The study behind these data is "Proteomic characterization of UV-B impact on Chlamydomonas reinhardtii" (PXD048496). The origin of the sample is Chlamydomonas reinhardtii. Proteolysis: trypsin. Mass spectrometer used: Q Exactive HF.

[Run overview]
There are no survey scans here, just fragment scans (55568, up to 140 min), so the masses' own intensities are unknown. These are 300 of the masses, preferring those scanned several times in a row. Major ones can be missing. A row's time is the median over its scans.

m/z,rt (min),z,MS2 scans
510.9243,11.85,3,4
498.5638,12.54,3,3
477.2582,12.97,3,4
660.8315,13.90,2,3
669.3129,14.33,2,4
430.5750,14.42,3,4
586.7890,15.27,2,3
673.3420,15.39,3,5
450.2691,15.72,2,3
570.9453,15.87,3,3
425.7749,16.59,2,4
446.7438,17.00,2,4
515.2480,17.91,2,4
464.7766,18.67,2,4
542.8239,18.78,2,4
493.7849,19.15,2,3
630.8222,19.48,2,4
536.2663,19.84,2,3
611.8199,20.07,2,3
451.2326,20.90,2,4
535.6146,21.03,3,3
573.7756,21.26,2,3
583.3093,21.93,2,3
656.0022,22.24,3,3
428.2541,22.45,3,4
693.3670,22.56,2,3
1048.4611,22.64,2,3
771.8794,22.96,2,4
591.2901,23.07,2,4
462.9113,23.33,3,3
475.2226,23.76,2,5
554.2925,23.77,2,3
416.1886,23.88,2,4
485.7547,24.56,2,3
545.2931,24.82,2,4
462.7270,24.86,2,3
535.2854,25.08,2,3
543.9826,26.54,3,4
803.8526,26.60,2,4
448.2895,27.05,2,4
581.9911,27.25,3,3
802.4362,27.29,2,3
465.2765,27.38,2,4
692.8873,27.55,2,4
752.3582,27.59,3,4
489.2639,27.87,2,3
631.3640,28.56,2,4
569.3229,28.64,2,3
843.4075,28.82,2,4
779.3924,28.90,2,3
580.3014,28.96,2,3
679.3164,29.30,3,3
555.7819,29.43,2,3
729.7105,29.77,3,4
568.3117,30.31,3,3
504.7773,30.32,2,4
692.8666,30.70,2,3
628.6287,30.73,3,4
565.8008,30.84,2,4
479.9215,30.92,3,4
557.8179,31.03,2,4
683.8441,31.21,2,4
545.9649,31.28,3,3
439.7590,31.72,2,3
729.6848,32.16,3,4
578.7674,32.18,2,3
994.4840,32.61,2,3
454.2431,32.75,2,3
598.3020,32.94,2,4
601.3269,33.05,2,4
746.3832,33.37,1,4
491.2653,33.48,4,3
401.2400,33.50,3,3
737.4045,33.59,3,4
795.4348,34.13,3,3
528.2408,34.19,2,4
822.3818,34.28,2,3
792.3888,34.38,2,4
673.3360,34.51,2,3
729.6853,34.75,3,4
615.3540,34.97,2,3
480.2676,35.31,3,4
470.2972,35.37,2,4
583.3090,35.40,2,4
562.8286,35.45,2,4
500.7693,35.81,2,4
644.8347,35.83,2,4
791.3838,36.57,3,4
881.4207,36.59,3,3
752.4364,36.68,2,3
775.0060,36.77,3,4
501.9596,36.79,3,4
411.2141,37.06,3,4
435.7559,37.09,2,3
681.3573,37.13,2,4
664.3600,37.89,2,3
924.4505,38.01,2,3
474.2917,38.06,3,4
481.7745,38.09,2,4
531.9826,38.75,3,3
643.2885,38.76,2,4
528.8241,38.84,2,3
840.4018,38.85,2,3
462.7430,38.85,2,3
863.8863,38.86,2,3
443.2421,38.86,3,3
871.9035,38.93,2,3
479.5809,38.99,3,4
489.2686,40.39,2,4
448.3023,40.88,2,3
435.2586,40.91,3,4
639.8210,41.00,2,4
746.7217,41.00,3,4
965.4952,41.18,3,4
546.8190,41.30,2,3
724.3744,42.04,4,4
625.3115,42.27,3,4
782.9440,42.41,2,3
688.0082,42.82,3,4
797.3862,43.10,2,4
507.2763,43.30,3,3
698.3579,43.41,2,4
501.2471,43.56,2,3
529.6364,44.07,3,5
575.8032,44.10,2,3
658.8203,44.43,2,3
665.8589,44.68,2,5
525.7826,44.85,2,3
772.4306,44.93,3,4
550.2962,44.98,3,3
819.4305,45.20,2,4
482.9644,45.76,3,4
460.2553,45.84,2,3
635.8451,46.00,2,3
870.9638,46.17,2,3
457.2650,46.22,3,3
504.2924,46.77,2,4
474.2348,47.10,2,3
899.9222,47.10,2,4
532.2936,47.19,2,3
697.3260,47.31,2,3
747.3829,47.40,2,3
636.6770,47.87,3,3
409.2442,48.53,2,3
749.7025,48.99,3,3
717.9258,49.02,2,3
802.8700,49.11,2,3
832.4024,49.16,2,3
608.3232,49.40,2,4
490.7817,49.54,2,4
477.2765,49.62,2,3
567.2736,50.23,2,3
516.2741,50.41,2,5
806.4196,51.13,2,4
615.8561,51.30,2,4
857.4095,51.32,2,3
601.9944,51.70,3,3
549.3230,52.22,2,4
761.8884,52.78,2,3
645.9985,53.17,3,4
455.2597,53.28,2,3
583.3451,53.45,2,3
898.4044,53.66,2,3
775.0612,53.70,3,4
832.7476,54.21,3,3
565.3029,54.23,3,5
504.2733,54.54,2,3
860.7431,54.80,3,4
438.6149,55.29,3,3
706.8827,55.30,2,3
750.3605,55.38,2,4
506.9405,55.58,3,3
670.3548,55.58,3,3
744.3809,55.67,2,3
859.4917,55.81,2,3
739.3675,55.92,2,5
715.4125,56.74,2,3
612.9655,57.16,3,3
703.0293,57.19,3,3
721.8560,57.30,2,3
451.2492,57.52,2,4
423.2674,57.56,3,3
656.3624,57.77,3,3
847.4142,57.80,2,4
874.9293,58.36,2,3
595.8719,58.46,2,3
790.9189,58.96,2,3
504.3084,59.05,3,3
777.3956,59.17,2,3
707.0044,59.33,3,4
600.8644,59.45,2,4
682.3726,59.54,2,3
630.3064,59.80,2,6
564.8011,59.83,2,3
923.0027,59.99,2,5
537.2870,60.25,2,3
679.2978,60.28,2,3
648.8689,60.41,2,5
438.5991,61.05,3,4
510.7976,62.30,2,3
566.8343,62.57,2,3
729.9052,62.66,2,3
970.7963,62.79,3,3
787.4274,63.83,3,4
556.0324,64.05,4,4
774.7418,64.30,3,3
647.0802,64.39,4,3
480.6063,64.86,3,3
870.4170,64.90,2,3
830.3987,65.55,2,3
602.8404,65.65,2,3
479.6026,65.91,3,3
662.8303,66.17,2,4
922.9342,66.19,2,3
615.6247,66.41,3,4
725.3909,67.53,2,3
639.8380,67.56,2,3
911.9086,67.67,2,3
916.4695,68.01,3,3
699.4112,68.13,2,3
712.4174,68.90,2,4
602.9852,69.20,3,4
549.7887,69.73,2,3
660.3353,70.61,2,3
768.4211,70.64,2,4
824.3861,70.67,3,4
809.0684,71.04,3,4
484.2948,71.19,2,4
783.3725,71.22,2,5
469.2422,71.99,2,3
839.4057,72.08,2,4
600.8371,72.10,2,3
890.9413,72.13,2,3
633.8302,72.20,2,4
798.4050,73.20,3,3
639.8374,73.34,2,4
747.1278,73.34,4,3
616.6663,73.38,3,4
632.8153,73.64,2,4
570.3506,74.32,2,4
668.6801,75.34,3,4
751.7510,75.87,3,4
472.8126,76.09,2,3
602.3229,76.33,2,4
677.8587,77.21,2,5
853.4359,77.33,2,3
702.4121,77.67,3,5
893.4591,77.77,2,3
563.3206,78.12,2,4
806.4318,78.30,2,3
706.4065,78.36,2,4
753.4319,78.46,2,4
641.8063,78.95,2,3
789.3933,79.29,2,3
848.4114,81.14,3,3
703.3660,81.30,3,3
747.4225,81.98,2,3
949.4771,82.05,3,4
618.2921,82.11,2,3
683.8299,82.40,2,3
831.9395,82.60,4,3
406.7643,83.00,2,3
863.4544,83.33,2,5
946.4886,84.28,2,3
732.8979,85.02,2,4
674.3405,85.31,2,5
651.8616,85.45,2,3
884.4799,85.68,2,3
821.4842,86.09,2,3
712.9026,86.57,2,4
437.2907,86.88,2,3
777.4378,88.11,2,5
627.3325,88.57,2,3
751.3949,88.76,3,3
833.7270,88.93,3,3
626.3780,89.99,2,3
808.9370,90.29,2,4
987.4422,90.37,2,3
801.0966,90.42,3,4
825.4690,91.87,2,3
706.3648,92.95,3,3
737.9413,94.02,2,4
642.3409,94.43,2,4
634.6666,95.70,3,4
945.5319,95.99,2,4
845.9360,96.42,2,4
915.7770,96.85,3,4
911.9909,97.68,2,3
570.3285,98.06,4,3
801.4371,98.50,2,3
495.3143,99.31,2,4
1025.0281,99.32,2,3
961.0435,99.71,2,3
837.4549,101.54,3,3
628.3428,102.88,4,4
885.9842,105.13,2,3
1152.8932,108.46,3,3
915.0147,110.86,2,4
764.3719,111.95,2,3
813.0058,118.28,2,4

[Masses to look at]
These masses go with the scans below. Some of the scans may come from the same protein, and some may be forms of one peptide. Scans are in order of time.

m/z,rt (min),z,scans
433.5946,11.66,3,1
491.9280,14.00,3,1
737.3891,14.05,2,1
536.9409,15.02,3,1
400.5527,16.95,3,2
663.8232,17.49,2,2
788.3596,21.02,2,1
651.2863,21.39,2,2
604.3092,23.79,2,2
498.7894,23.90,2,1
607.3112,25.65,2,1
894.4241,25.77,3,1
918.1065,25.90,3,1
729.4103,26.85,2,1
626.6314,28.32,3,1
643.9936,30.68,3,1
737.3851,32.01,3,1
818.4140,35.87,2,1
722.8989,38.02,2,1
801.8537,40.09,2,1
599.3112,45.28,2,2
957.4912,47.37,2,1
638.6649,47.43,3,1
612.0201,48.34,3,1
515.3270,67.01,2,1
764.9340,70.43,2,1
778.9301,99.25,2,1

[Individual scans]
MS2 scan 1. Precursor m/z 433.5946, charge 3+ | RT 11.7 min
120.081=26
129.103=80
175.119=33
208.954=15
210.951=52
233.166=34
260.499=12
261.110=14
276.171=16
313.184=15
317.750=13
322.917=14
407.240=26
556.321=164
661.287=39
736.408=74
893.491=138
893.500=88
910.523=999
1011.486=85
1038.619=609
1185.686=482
Potential peptides: {"IFKPTRPGGVAR": 0.99}
Fragment annotation:
120.081,imm. F
175.119,y1
233.166,a2
276.171,int(FK)
407.240,y8 2+
556.321,y6
893.491,y9-NH3
910.523,y9
1038.619,y10
1185.686,y11

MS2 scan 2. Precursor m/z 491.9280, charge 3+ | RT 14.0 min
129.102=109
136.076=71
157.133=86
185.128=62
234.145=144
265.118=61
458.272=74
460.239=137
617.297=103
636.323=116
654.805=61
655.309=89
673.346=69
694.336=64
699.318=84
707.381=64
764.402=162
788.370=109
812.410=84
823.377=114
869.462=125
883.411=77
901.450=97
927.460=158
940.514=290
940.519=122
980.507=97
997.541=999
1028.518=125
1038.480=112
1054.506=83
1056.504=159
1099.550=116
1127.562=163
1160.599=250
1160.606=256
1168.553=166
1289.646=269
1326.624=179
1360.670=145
Potential peptides: {"LAEYGPNRLPESK": 0.99}
Fragment annotation:
129.102,y1-H2O
136.076,imm. Y
157.133,a2
185.128,b2
234.145,y2
460.239,y4
636.323,y11-H2O 2+
707.381,int(PNRLPE)
901.450,b8
940.519,y8
980.507,y9-NH3
997.541,y9
1160.606,y10
1289.646,y11

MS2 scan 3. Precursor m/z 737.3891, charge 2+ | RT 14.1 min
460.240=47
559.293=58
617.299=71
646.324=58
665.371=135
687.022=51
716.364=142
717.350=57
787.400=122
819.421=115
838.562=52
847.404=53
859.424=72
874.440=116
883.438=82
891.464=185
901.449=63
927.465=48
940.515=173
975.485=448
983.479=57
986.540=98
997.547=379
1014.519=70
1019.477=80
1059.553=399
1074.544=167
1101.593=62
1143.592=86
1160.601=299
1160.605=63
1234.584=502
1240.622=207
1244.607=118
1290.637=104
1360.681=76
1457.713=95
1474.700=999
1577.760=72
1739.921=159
Same neutral mass as scan 2, at another charge and at about the same time. Recurring here: that scan's b8, y4, y8, y9 and y10.
Potential peptides: {"LAEYGPNRLPESK": 0.99}
Fragment annotation:
460.240,y4
883.438,b8-H2O
901.449,b8
940.515,y8
986.540,a9
997.547,y9
1014.519,b9
1143.592,y10-NH3
1160.605,y10
1240.622,b11
1360.681,y12
Probably co-isolated: LQC[Carbamidomethyl]VTSAVAENQR (2+), giving y5 617.299, y6 716.364, y7 787.400, y8 874.440, y9 975.485, y10 1074.544, y11 1234.584

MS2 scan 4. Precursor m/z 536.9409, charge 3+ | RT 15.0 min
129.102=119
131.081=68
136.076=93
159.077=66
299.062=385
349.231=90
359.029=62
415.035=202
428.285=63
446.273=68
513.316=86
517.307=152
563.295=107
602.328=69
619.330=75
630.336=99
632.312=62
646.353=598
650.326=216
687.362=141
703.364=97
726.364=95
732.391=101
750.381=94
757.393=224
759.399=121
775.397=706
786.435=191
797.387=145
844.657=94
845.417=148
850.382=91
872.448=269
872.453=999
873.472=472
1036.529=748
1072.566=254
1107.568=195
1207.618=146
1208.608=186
Potential peptides: {"SAEITAYSVEEKGPK": 0.99}
Fragment annotation:
129.102,y1-H2O
131.081,a2
136.076,imm. Y
159.077,b2
687.362,y6
786.435,y7
873.472,y8
1036.529,y9
1107.568,y10
1208.608,y11

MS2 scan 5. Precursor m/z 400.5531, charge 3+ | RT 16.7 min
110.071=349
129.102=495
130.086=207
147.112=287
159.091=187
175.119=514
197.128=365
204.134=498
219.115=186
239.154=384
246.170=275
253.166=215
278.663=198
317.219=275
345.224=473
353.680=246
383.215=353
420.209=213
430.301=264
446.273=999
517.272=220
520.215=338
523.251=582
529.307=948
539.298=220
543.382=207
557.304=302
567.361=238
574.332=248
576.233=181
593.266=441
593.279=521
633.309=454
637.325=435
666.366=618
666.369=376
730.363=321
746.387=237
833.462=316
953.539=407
Potential peptides: {"M[Oxidation]VTGDHLLIGK": 0.99}
Fragment annotation:
110.071,imm. H
129.102,y1-H2O
130.086,y1-NH3
147.112,y1
204.134,y2
219.115,a2
317.219,y3
430.301,y4
543.382,y5
593.266,b6-CH4SO
953.539,y9

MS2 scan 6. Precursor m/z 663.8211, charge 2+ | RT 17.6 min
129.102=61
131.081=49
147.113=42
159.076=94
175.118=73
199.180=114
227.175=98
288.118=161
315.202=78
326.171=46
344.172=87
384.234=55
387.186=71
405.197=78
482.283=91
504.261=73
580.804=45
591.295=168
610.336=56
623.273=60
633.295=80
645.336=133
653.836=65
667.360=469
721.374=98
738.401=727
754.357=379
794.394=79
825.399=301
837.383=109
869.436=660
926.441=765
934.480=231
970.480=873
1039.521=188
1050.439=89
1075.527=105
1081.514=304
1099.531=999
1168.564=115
Compared with scan 4, this peptide measures about 282.17 Da lighter. Shared peaks include scan 4's b2. Moved by the same mass: scan 4's y6 to 405.197 (y3 here), y7 to 504.261 (y4 here), y8 to 591.295 (y5 here), y9 to 754.357 (y6 here), y10 to 825.399 (y7 here).
Potential peptides: {"SAEITAYSVEEK": 0.90}
Fragment annotation:
129.102,y1-H2O
131.081,a2
147.113,y1
159.076,b2
288.118,b3
387.186,y3-H2O
405.197,y3
504.261,y4
591.295,y5
754.357,y6
825.399,y7
926.441,y8
1039.521,y9
1168.564,y10

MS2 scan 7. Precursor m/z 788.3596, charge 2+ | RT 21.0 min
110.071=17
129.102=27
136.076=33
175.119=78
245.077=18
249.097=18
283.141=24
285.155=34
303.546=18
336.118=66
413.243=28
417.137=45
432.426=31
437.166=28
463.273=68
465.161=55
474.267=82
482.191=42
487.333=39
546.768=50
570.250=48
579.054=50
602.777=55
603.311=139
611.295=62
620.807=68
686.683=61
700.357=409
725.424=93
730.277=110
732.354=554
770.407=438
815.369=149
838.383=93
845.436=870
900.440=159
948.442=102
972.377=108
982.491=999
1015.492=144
Potential peptides: {"YGDEQHLEEALDR with an M+1 precursor": 0.99}
Fragment annotation:
110.071,imm. H
136.076,imm. Y
175.119,y1
245.077,int(DE)
336.118,b3
437.166,a4
465.161,b4
474.267,y4
546.768,y9-H2O 2+
603.311,y5
611.295,y10-H2O 2+
730.277,b6
732.354,y6
845.436,y7
982.491,y8

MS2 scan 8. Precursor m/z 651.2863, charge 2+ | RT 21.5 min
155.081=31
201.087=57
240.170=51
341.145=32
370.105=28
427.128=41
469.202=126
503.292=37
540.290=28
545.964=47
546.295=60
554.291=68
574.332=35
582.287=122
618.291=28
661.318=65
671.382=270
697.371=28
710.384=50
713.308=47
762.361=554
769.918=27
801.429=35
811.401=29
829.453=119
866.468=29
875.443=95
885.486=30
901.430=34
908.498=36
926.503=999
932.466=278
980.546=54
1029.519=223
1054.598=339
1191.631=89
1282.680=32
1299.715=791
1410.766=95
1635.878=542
Potential peptides: {"C[Pyro-carbamidomethyl]EPGITNDDVAK": 0.40}
Fragment annotation:
370.105,b3
427.128,b4
661.318,y6
762.361,y7
875.443,y8
932.466,y9
1029.519,y10

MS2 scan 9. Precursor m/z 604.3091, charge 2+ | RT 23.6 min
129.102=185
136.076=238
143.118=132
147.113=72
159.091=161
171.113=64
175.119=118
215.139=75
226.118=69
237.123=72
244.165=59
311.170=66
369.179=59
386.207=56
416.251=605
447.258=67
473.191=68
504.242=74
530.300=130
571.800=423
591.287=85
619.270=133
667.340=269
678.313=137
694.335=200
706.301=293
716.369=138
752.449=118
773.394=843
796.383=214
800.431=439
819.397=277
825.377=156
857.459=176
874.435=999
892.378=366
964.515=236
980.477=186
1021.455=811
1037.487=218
Potential peptides: {"AVYTGWNPATK": 0.99}
Fragment annotation:
129.102,y1-H2O
136.076,imm. Y
143.118,a2
147.113,y1
159.091,imm. W
171.113,b2
416.251,y4
530.300,y5
678.313,b6
716.369,y6
773.394,y7
874.435,y8
1037.487,y9

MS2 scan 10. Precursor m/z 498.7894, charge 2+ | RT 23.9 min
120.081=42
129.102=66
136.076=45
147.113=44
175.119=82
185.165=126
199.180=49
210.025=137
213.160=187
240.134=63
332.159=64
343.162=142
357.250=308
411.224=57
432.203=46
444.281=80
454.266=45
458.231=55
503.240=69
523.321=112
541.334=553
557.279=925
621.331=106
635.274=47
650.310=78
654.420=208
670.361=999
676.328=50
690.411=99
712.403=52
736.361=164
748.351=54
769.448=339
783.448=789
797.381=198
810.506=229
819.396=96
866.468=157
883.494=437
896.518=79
Potential peptides: {"LNDLPSPIK": 0.99}
Fragment annotation:
129.102,y1-H2O
147.113,y1
343.162,b3
357.250,y3
444.281,y4
523.321,y5-H2O
541.334,y5
654.420,y6
769.448,y7
866.468,y8-NH3
883.494,y8

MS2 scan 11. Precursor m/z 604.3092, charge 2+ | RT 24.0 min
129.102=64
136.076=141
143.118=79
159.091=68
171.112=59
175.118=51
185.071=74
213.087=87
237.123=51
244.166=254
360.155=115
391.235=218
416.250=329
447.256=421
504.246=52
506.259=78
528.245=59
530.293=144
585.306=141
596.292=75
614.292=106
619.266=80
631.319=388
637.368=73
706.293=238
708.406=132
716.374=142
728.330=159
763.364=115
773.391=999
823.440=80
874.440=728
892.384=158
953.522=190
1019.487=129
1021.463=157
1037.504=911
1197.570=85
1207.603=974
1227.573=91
Same precursor as scan 9 and at about the same time. Recurring here: that scan's b2, y4, y5, y6, y7, y8 and y9.
Potential peptides: {"AVYTGWNPATK": 0.99}
Fragment annotation:
129.102,y1-H2O
136.076,imm. Y
143.118,a2
159.091,imm. W
171.112,b2
416.250,y4
530.293,y5
716.374,y6
773.391,y7
874.440,y8
1019.487,y9-H2O
1037.504,y9
1207.603,parent

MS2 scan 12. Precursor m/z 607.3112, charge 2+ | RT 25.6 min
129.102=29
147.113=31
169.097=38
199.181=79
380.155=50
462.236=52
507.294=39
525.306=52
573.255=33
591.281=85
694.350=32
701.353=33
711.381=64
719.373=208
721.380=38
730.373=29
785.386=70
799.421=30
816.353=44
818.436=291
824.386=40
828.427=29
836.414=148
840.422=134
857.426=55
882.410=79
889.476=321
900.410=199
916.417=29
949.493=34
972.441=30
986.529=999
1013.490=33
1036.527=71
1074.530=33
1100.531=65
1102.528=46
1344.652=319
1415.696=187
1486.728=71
Potential peptides: {"LSIDM[Oxidation]NTIYK": 0.90}
Fragment annotation:
129.102,y1-H2O
147.113,y1
785.386,y6
836.414,y7-CH4SO
882.410,y7-H2O
900.410,y7
949.493,y8-CH4SO
1013.490,y8
1036.527,y9-CH4SO
1100.531,y9
Probably co-isolated: LIPAVKEWEK (2+), giving y3 462.236, y4 591.281, y5 719.373, y6 818.436, y7 889.476, y8 986.529

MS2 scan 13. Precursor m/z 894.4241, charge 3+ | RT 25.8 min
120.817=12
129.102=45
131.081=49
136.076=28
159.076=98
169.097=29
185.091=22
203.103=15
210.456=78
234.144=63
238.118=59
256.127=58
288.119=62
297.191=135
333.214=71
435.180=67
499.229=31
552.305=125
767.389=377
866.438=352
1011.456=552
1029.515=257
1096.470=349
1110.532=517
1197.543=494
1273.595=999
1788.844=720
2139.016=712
Potential peptides: {"SAEPSAPAKPAGSQEYVEDSEFAVSK": 0.90}
Fragment annotation:
129.102,y1-H2O
131.081,a2
136.076,imm. Y
159.076,b2
169.097,int(AP)
185.091,int(PS)
234.144,y2
238.118,int(PSA-H2O)
256.127,int(PSA)
288.119,b3
297.191,int(PAK)
333.214,y3
767.389,y7
1011.456,y9
1110.532,y10
1273.595,y11
2139.016,y20

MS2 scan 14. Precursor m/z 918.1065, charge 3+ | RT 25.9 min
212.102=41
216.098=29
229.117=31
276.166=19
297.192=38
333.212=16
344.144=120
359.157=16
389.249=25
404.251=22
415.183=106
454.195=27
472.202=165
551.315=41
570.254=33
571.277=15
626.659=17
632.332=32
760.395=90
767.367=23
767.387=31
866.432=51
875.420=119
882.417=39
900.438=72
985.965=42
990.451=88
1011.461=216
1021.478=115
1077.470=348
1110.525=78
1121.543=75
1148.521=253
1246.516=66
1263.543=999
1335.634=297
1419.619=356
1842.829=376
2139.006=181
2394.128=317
Relative to scan 13, this peptide measures about 71.05 Da heavier. The peaks in common include that scan's y3, y7, y9, y10 and y20. Shifted by that mass: scan 13's b3 to 359.157 (b4 here).
Potential peptides: {"ASAEPSAPAKPAGSQEYVEDSEFAVSK": 0.90}
Fragment annotation:
212.102,b3-H2O
216.098,int(AGS)
276.166,y5 2+
297.192,int(PAK)
333.212,y3
344.144,int(VED)
359.157,b4
404.251,y4
551.315,y5
767.387,y7
882.417,y8
985.965,y18 2+
1011.461,y9
1021.478,y19 2+
1110.525,y10
1842.829,y17
2139.006,y20
2394.128,y23

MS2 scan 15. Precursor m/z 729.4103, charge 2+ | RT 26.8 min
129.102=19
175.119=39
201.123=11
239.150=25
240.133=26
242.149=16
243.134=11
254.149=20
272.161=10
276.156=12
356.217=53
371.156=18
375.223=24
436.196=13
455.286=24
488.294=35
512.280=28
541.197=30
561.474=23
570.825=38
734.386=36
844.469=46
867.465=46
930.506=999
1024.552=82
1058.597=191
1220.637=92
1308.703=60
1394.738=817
Potential peptides: {"ASIQKPVTMVLDR": 0.90}
Fragment annotation:
175.119,y1
201.123,int(SI)
242.149,int(IQ)
254.149,b3-H2O
272.161,b3
734.386,y6
930.506,y8
1058.597,y9

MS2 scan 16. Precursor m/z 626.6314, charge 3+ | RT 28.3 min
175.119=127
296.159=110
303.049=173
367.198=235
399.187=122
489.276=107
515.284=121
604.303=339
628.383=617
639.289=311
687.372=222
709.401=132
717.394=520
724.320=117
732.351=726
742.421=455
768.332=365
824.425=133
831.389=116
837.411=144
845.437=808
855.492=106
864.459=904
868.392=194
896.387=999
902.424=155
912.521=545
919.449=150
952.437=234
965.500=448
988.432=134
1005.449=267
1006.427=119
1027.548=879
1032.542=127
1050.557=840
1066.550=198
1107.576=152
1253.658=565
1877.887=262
Potential peptides: {"FRYGDEQHLEEALDR": 0.90}
Fragment annotation:
175.119,y1
639.289,b5
732.351,y6
768.332,b6
845.437,y7
868.392,a7
896.387,b7
1877.887,parent

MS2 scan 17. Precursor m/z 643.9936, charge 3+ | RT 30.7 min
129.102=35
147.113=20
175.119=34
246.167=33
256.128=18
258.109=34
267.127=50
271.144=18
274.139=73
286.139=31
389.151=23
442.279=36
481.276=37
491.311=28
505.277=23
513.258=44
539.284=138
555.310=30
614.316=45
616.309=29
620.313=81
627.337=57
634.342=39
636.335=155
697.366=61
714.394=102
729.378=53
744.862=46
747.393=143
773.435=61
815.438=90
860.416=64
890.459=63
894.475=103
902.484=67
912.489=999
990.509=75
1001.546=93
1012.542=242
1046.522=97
Potential peptides: {"AADVGVTGM[Oxidation]TVPTASNPLGR": 0.90}
Fragment annotation:
175.119,y1
258.109,b3
286.139,int(ADV)
442.279,y4
614.316,b7
620.313,y19 3+
697.366,y7-NH3
714.394,y7
815.438,y8
894.475,y9-H2O
912.489,y9

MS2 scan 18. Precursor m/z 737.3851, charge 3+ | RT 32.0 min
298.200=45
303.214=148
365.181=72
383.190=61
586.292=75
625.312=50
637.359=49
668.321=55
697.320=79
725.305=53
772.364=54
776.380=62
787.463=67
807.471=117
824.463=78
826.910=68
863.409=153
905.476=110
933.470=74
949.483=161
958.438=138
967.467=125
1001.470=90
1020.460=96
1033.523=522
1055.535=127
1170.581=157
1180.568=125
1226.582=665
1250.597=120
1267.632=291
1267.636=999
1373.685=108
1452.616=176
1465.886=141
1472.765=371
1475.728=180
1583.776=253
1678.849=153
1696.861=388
Potential peptides: {"EALSILNTTPHGLSSAEADKR": 0.90}
Fragment annotation:
303.214,y2
383.190,b4-H2O
625.312,y12-H2O 2+
776.380,y7
905.476,y17 2+
1033.523,y10
1170.581,y11
1250.597,y12-NH3
1267.636,y12
1583.776,y15
1678.849,y16-H2O
1696.861,y16

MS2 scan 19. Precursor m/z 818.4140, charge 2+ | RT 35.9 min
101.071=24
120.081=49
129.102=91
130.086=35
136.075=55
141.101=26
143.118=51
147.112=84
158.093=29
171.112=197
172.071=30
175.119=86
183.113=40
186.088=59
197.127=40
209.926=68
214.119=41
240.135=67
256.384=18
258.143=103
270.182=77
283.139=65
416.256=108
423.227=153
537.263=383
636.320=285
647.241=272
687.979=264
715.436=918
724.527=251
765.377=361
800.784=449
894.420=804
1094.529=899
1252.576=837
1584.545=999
Potential peptides: {"VAVNGTSIEEVNFEK": 0.99}
Fragment annotation:
120.081,imm. F
129.102,y1-H2O
130.086,y1-NH3
143.118,a2
147.112,y1
171.112,b2
258.143,y2-H2O
270.182,b3
423.227,y3
537.263,y4
765.377,y6
894.420,y7
1094.529,y9

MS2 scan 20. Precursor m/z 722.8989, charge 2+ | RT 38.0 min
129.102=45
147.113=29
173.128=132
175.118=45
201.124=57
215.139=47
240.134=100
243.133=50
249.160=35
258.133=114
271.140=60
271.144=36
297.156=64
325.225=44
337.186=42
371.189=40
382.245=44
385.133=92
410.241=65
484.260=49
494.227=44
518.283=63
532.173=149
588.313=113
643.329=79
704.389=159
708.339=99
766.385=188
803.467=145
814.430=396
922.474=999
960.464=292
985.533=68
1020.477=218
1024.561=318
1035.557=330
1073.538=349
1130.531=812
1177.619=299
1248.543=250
Potential peptides: {"GIPAAIGVTNYNVR": 0.90}
Fragment annotation:
175.118,y1
240.134,int(PAA)
382.245,a5
410.241,b5
518.283,y9 2+
766.385,y6
922.474,y8
1035.557,y9

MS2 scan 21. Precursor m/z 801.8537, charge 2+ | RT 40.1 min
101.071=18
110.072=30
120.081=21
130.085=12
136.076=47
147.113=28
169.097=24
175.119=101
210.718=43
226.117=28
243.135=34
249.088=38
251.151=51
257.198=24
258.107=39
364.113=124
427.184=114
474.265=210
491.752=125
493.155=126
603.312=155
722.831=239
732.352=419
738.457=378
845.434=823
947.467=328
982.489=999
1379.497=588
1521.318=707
Against scan 16, this peptide measures about 275.18 Da lighter. Recurring here: that scan's y1, y6 and y7. Shifted by that mass: scan 16's b5 to 364.113 (b3 here), b6 to 493.155 (b4 here).
Potential peptides: {"[Formyl]-YGDEQHLEEALDR": 0.90}
Fragment annotation:
101.071,imm. Q
110.072,imm. H
136.076,imm. Y
175.119,y1
243.135,int(LE)
249.088,b2
251.151,int(HL)
258.107,int(EQ)
364.113,b3
427.184,b7-H2O 2+
474.265,y4
491.752,y8 2+
493.155,b4
603.312,y5
732.352,y6
845.434,y7
982.489,y8

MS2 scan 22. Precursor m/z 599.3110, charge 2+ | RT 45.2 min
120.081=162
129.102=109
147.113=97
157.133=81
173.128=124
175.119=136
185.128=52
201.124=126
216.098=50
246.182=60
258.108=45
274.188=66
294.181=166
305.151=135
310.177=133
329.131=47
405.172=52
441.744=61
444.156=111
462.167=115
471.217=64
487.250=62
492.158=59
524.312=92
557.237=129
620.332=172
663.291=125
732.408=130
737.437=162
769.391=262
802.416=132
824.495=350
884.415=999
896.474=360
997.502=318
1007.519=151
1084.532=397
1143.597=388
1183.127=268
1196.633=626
Against scan 12, this peptide measures about 16.00 Da lighter. Recurring here: scan 12's y1. Shifted by that mass: that scan's y6 to 769.391, y7 to 884.415, y8 to 997.502, y9 to 1084.532.
Potential peptides: {"LSIDMNTIYK": 0.99}
Fragment annotation:
129.102,y1-H2O
147.113,y1
173.128,a2
201.124,b2
310.177,y2
462.167,int(DMNT)
524.312,y4
620.332,y5-H2O
769.391,y6
884.415,y7
997.502,y8
1084.532,y9

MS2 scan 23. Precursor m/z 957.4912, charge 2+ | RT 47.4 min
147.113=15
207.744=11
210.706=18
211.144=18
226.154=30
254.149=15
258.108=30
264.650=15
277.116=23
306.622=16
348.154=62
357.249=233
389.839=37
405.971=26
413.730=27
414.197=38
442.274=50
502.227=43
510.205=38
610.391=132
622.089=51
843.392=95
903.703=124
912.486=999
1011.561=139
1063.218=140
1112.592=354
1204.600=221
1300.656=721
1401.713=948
Against scan 17, the neutral mass is about 15.99 Da lighter. Shared peaks include that scan's b3, y4 and y9.
Potential peptides: {"AADVGVTGMTVPTASNPLGR": 0.90}
Fragment annotation:
211.144,int(PL)
258.108,b3
414.197,b5
442.274,y4
912.486,y9
1011.561,y10
1112.592,y11
1300.656,y13
1401.713,y14

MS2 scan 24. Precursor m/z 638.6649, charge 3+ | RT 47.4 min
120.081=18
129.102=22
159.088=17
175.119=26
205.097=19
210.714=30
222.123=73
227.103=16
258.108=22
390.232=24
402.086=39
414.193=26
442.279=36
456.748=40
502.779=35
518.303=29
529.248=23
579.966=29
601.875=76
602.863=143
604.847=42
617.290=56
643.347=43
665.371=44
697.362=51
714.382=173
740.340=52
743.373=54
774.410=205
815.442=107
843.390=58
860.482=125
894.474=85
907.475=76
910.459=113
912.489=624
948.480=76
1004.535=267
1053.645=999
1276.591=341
The same neutral mass as scan 23, in a different charge state and at about the same time. Shared peaks include scan 23's b3, b5, y4 and y9.
Potential peptides: {"AADVGVTGMTVPTASNPLGR": 0.90}
Fragment annotation:
175.119,y1
258.108,b3
414.193,b5
442.279,y4
456.748,y9 2+
643.347,y6
697.362,y7-NH3
714.382,y7
815.442,y8
894.474,y9-H2O
912.489,y9

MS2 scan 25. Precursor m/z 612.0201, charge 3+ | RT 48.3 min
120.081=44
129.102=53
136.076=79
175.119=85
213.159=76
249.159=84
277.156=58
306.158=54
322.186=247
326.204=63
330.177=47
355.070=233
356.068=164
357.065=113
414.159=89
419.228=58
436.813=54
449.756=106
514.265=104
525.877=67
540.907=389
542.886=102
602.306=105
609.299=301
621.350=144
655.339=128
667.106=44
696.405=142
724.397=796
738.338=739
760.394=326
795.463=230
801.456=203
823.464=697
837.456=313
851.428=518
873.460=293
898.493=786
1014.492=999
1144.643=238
Potential peptides: {"[Formyl]-RLESPIVLPSGGDLKPK": 0.25}
Fragment annotation:
129.102,y1-H2O
306.158,b5 2+
414.159,int(PSGGD)
449.756,y9 2+
514.265,b4
696.405,y7-H2O
724.397,b6
801.456,y8
823.464,b7
898.493,y9

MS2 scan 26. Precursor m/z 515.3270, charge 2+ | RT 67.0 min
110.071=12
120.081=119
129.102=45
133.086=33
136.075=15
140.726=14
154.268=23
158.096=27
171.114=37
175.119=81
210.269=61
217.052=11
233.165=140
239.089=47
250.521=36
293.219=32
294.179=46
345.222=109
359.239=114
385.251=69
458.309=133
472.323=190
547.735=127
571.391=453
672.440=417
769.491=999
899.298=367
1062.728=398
Potential peptides: {"FLPTLIGIR": 0.99}
Fragment annotation:
120.081,imm. F
171.114,int(IG)
175.119,y1
233.165,a2
345.222,y3
385.251,y7 2+
458.309,y4
571.391,y5
672.440,y6
769.491,y7

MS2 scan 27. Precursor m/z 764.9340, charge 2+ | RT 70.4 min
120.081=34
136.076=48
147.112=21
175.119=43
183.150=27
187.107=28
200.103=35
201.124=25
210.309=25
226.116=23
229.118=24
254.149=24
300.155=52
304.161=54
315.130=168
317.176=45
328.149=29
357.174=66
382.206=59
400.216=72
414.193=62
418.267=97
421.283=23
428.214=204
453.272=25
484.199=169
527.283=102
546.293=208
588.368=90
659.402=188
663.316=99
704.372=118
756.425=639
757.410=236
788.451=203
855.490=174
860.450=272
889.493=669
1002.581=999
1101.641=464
Potential peptides: {"GAADIVLTEAGLSAIK": 0.99}
Fragment annotation:
147.112,y1
200.103,b3
201.124,int(LS)
229.118,int(DI)
300.155,int(ADI)
315.130,b4
400.216,a5
418.267,y4
428.214,b5
527.283,b6
588.368,y6
659.402,y7
756.425,parent-NH3 2+
788.451,y8
889.493,y9
1002.581,y10
1101.641,y11

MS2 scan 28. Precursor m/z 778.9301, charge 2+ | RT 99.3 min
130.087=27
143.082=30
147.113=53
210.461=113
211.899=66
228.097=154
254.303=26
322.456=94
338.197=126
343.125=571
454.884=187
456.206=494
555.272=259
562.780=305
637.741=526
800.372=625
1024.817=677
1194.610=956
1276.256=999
Potential peptides: {"[Formyl]-GAADIVLTEAGLSAIK": 0.40}
Fragment annotation:
130.087,y1-NH3
147.113,y1
228.097,b3
343.125,b4
456.206,b5
555.272,b6

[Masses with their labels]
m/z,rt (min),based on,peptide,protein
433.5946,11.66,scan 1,IFKPTRPGGVAR,Thylakoid membrane protein (A8JF87)
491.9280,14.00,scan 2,LAEYGPNRLPESK,PMA2
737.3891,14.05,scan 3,LAEYGPNRLPESK,PMA2
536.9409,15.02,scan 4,SAEITAYSVEEKGPK,ppa1
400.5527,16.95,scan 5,M[Oxidation]VTGDHLLIGK,PMA2
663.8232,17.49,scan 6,SAEITAYSVEEK,ppa1
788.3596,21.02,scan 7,YGDEQHLEEALDR with an M+1 precursor,Thylakoid membrane protein (A8JF87)
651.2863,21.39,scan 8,C[Pyro-carbamidomethyl]EPGITNDDVAK (only a guess),"PMA2, if the peptide is right"
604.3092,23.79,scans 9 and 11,AVYTGWNPATK,Hydroxyproline-rich cell wall protein (A0A2K3CSG2)
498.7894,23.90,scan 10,LNDLPSPIK,Hydroxyproline-rich cell wall protein (A0A2K3CSG2)
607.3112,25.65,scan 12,LSIDM[Oxidation]NTIYK,PMA2
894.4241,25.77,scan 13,SAEPSAPAKPAGSQEYVEDSEFAVSK,Thylakoid membrane protein (A8JF87)
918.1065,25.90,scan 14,ASAEPSAPAKPAGSQEYVEDSEFAVSK,Thylakoid membrane protein (A8JF87)
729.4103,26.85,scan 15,ASIQKPVTMVLDR,PMA2
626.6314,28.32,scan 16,FRYGDEQHLEEALDR,Thylakoid membrane protein (A8JF87)
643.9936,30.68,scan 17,AADVGVTGM[Oxidation]TVPTASNPLGR,PMA2
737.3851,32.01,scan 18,EALSILNTTPHGLSSAEADKR,PMA2
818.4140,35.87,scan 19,VAVNGTSIEEVNFEK,PMA2
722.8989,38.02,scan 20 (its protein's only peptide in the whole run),GIPAAIGVTNYNVR,Uncharacterized protein (A0A2K3DAN2) (rests on one peptide)
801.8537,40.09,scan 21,[Formyl]-YGDEQHLEEALDR,Thylakoid membrane protein (A8JF87)
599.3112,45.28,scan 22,LSIDMNTIYK,PMA2
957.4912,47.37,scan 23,AADVGVTGMTVPTASNPLGR,PMA2
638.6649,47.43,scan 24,AADVGVTGMTVPTASNPLGR,PMA2
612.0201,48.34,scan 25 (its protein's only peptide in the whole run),[Formyl]-RLESPIVLPSGGDLKPK (only a guess),"Uncharacterized protein (A0A2K3D023), if the peptide is right (rests on one peptide)"
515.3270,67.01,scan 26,FLPTLIGIR,Thylakoid membrane protein (A8JF87)
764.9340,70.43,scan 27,GAADIVLTEAGLSAIK,PMA2
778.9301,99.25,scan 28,[Formyl]-GAADIVLTEAGLSAIK (only a guess),"PMA2, if the peptide is right"

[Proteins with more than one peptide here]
- Scans 1, 7, 13, 14, 16, 21 and 26: 6 peptides of Thylakoid membrane protein (CHLRE_16g665250v5, A8JF87). These scans cover residues 43-69, 156-182 and 184-192 of its 276 residues.
- Scans 2, 3, 5, 12, 15, 17, 18, 19, 22, 23, 24 and 27: 8 peptides of Plasma membrane ATPase (PMA2, Q93Z22). These scans cover residues 9-23, 28-61, 357-366, 525-535, 633-648 and 990-1022 of its 1081 residues. Scans 8 and 28 may belong here too.
- Scans 4 and 6: 2 peptides of Soluble inorganic pyrophosphatase 1, chloroplastic (ppa1, Q93Y52). These scans cover residues 40-54 of its 280 residues.
- Scans 9, 10 and 11: 2 peptides of Hydroxyproline-rich cell wall protein (CHLRE_16g693500v5, A0A2K3CSG2). These scans cover residues 154-162 and 182-192 of its 421 residues.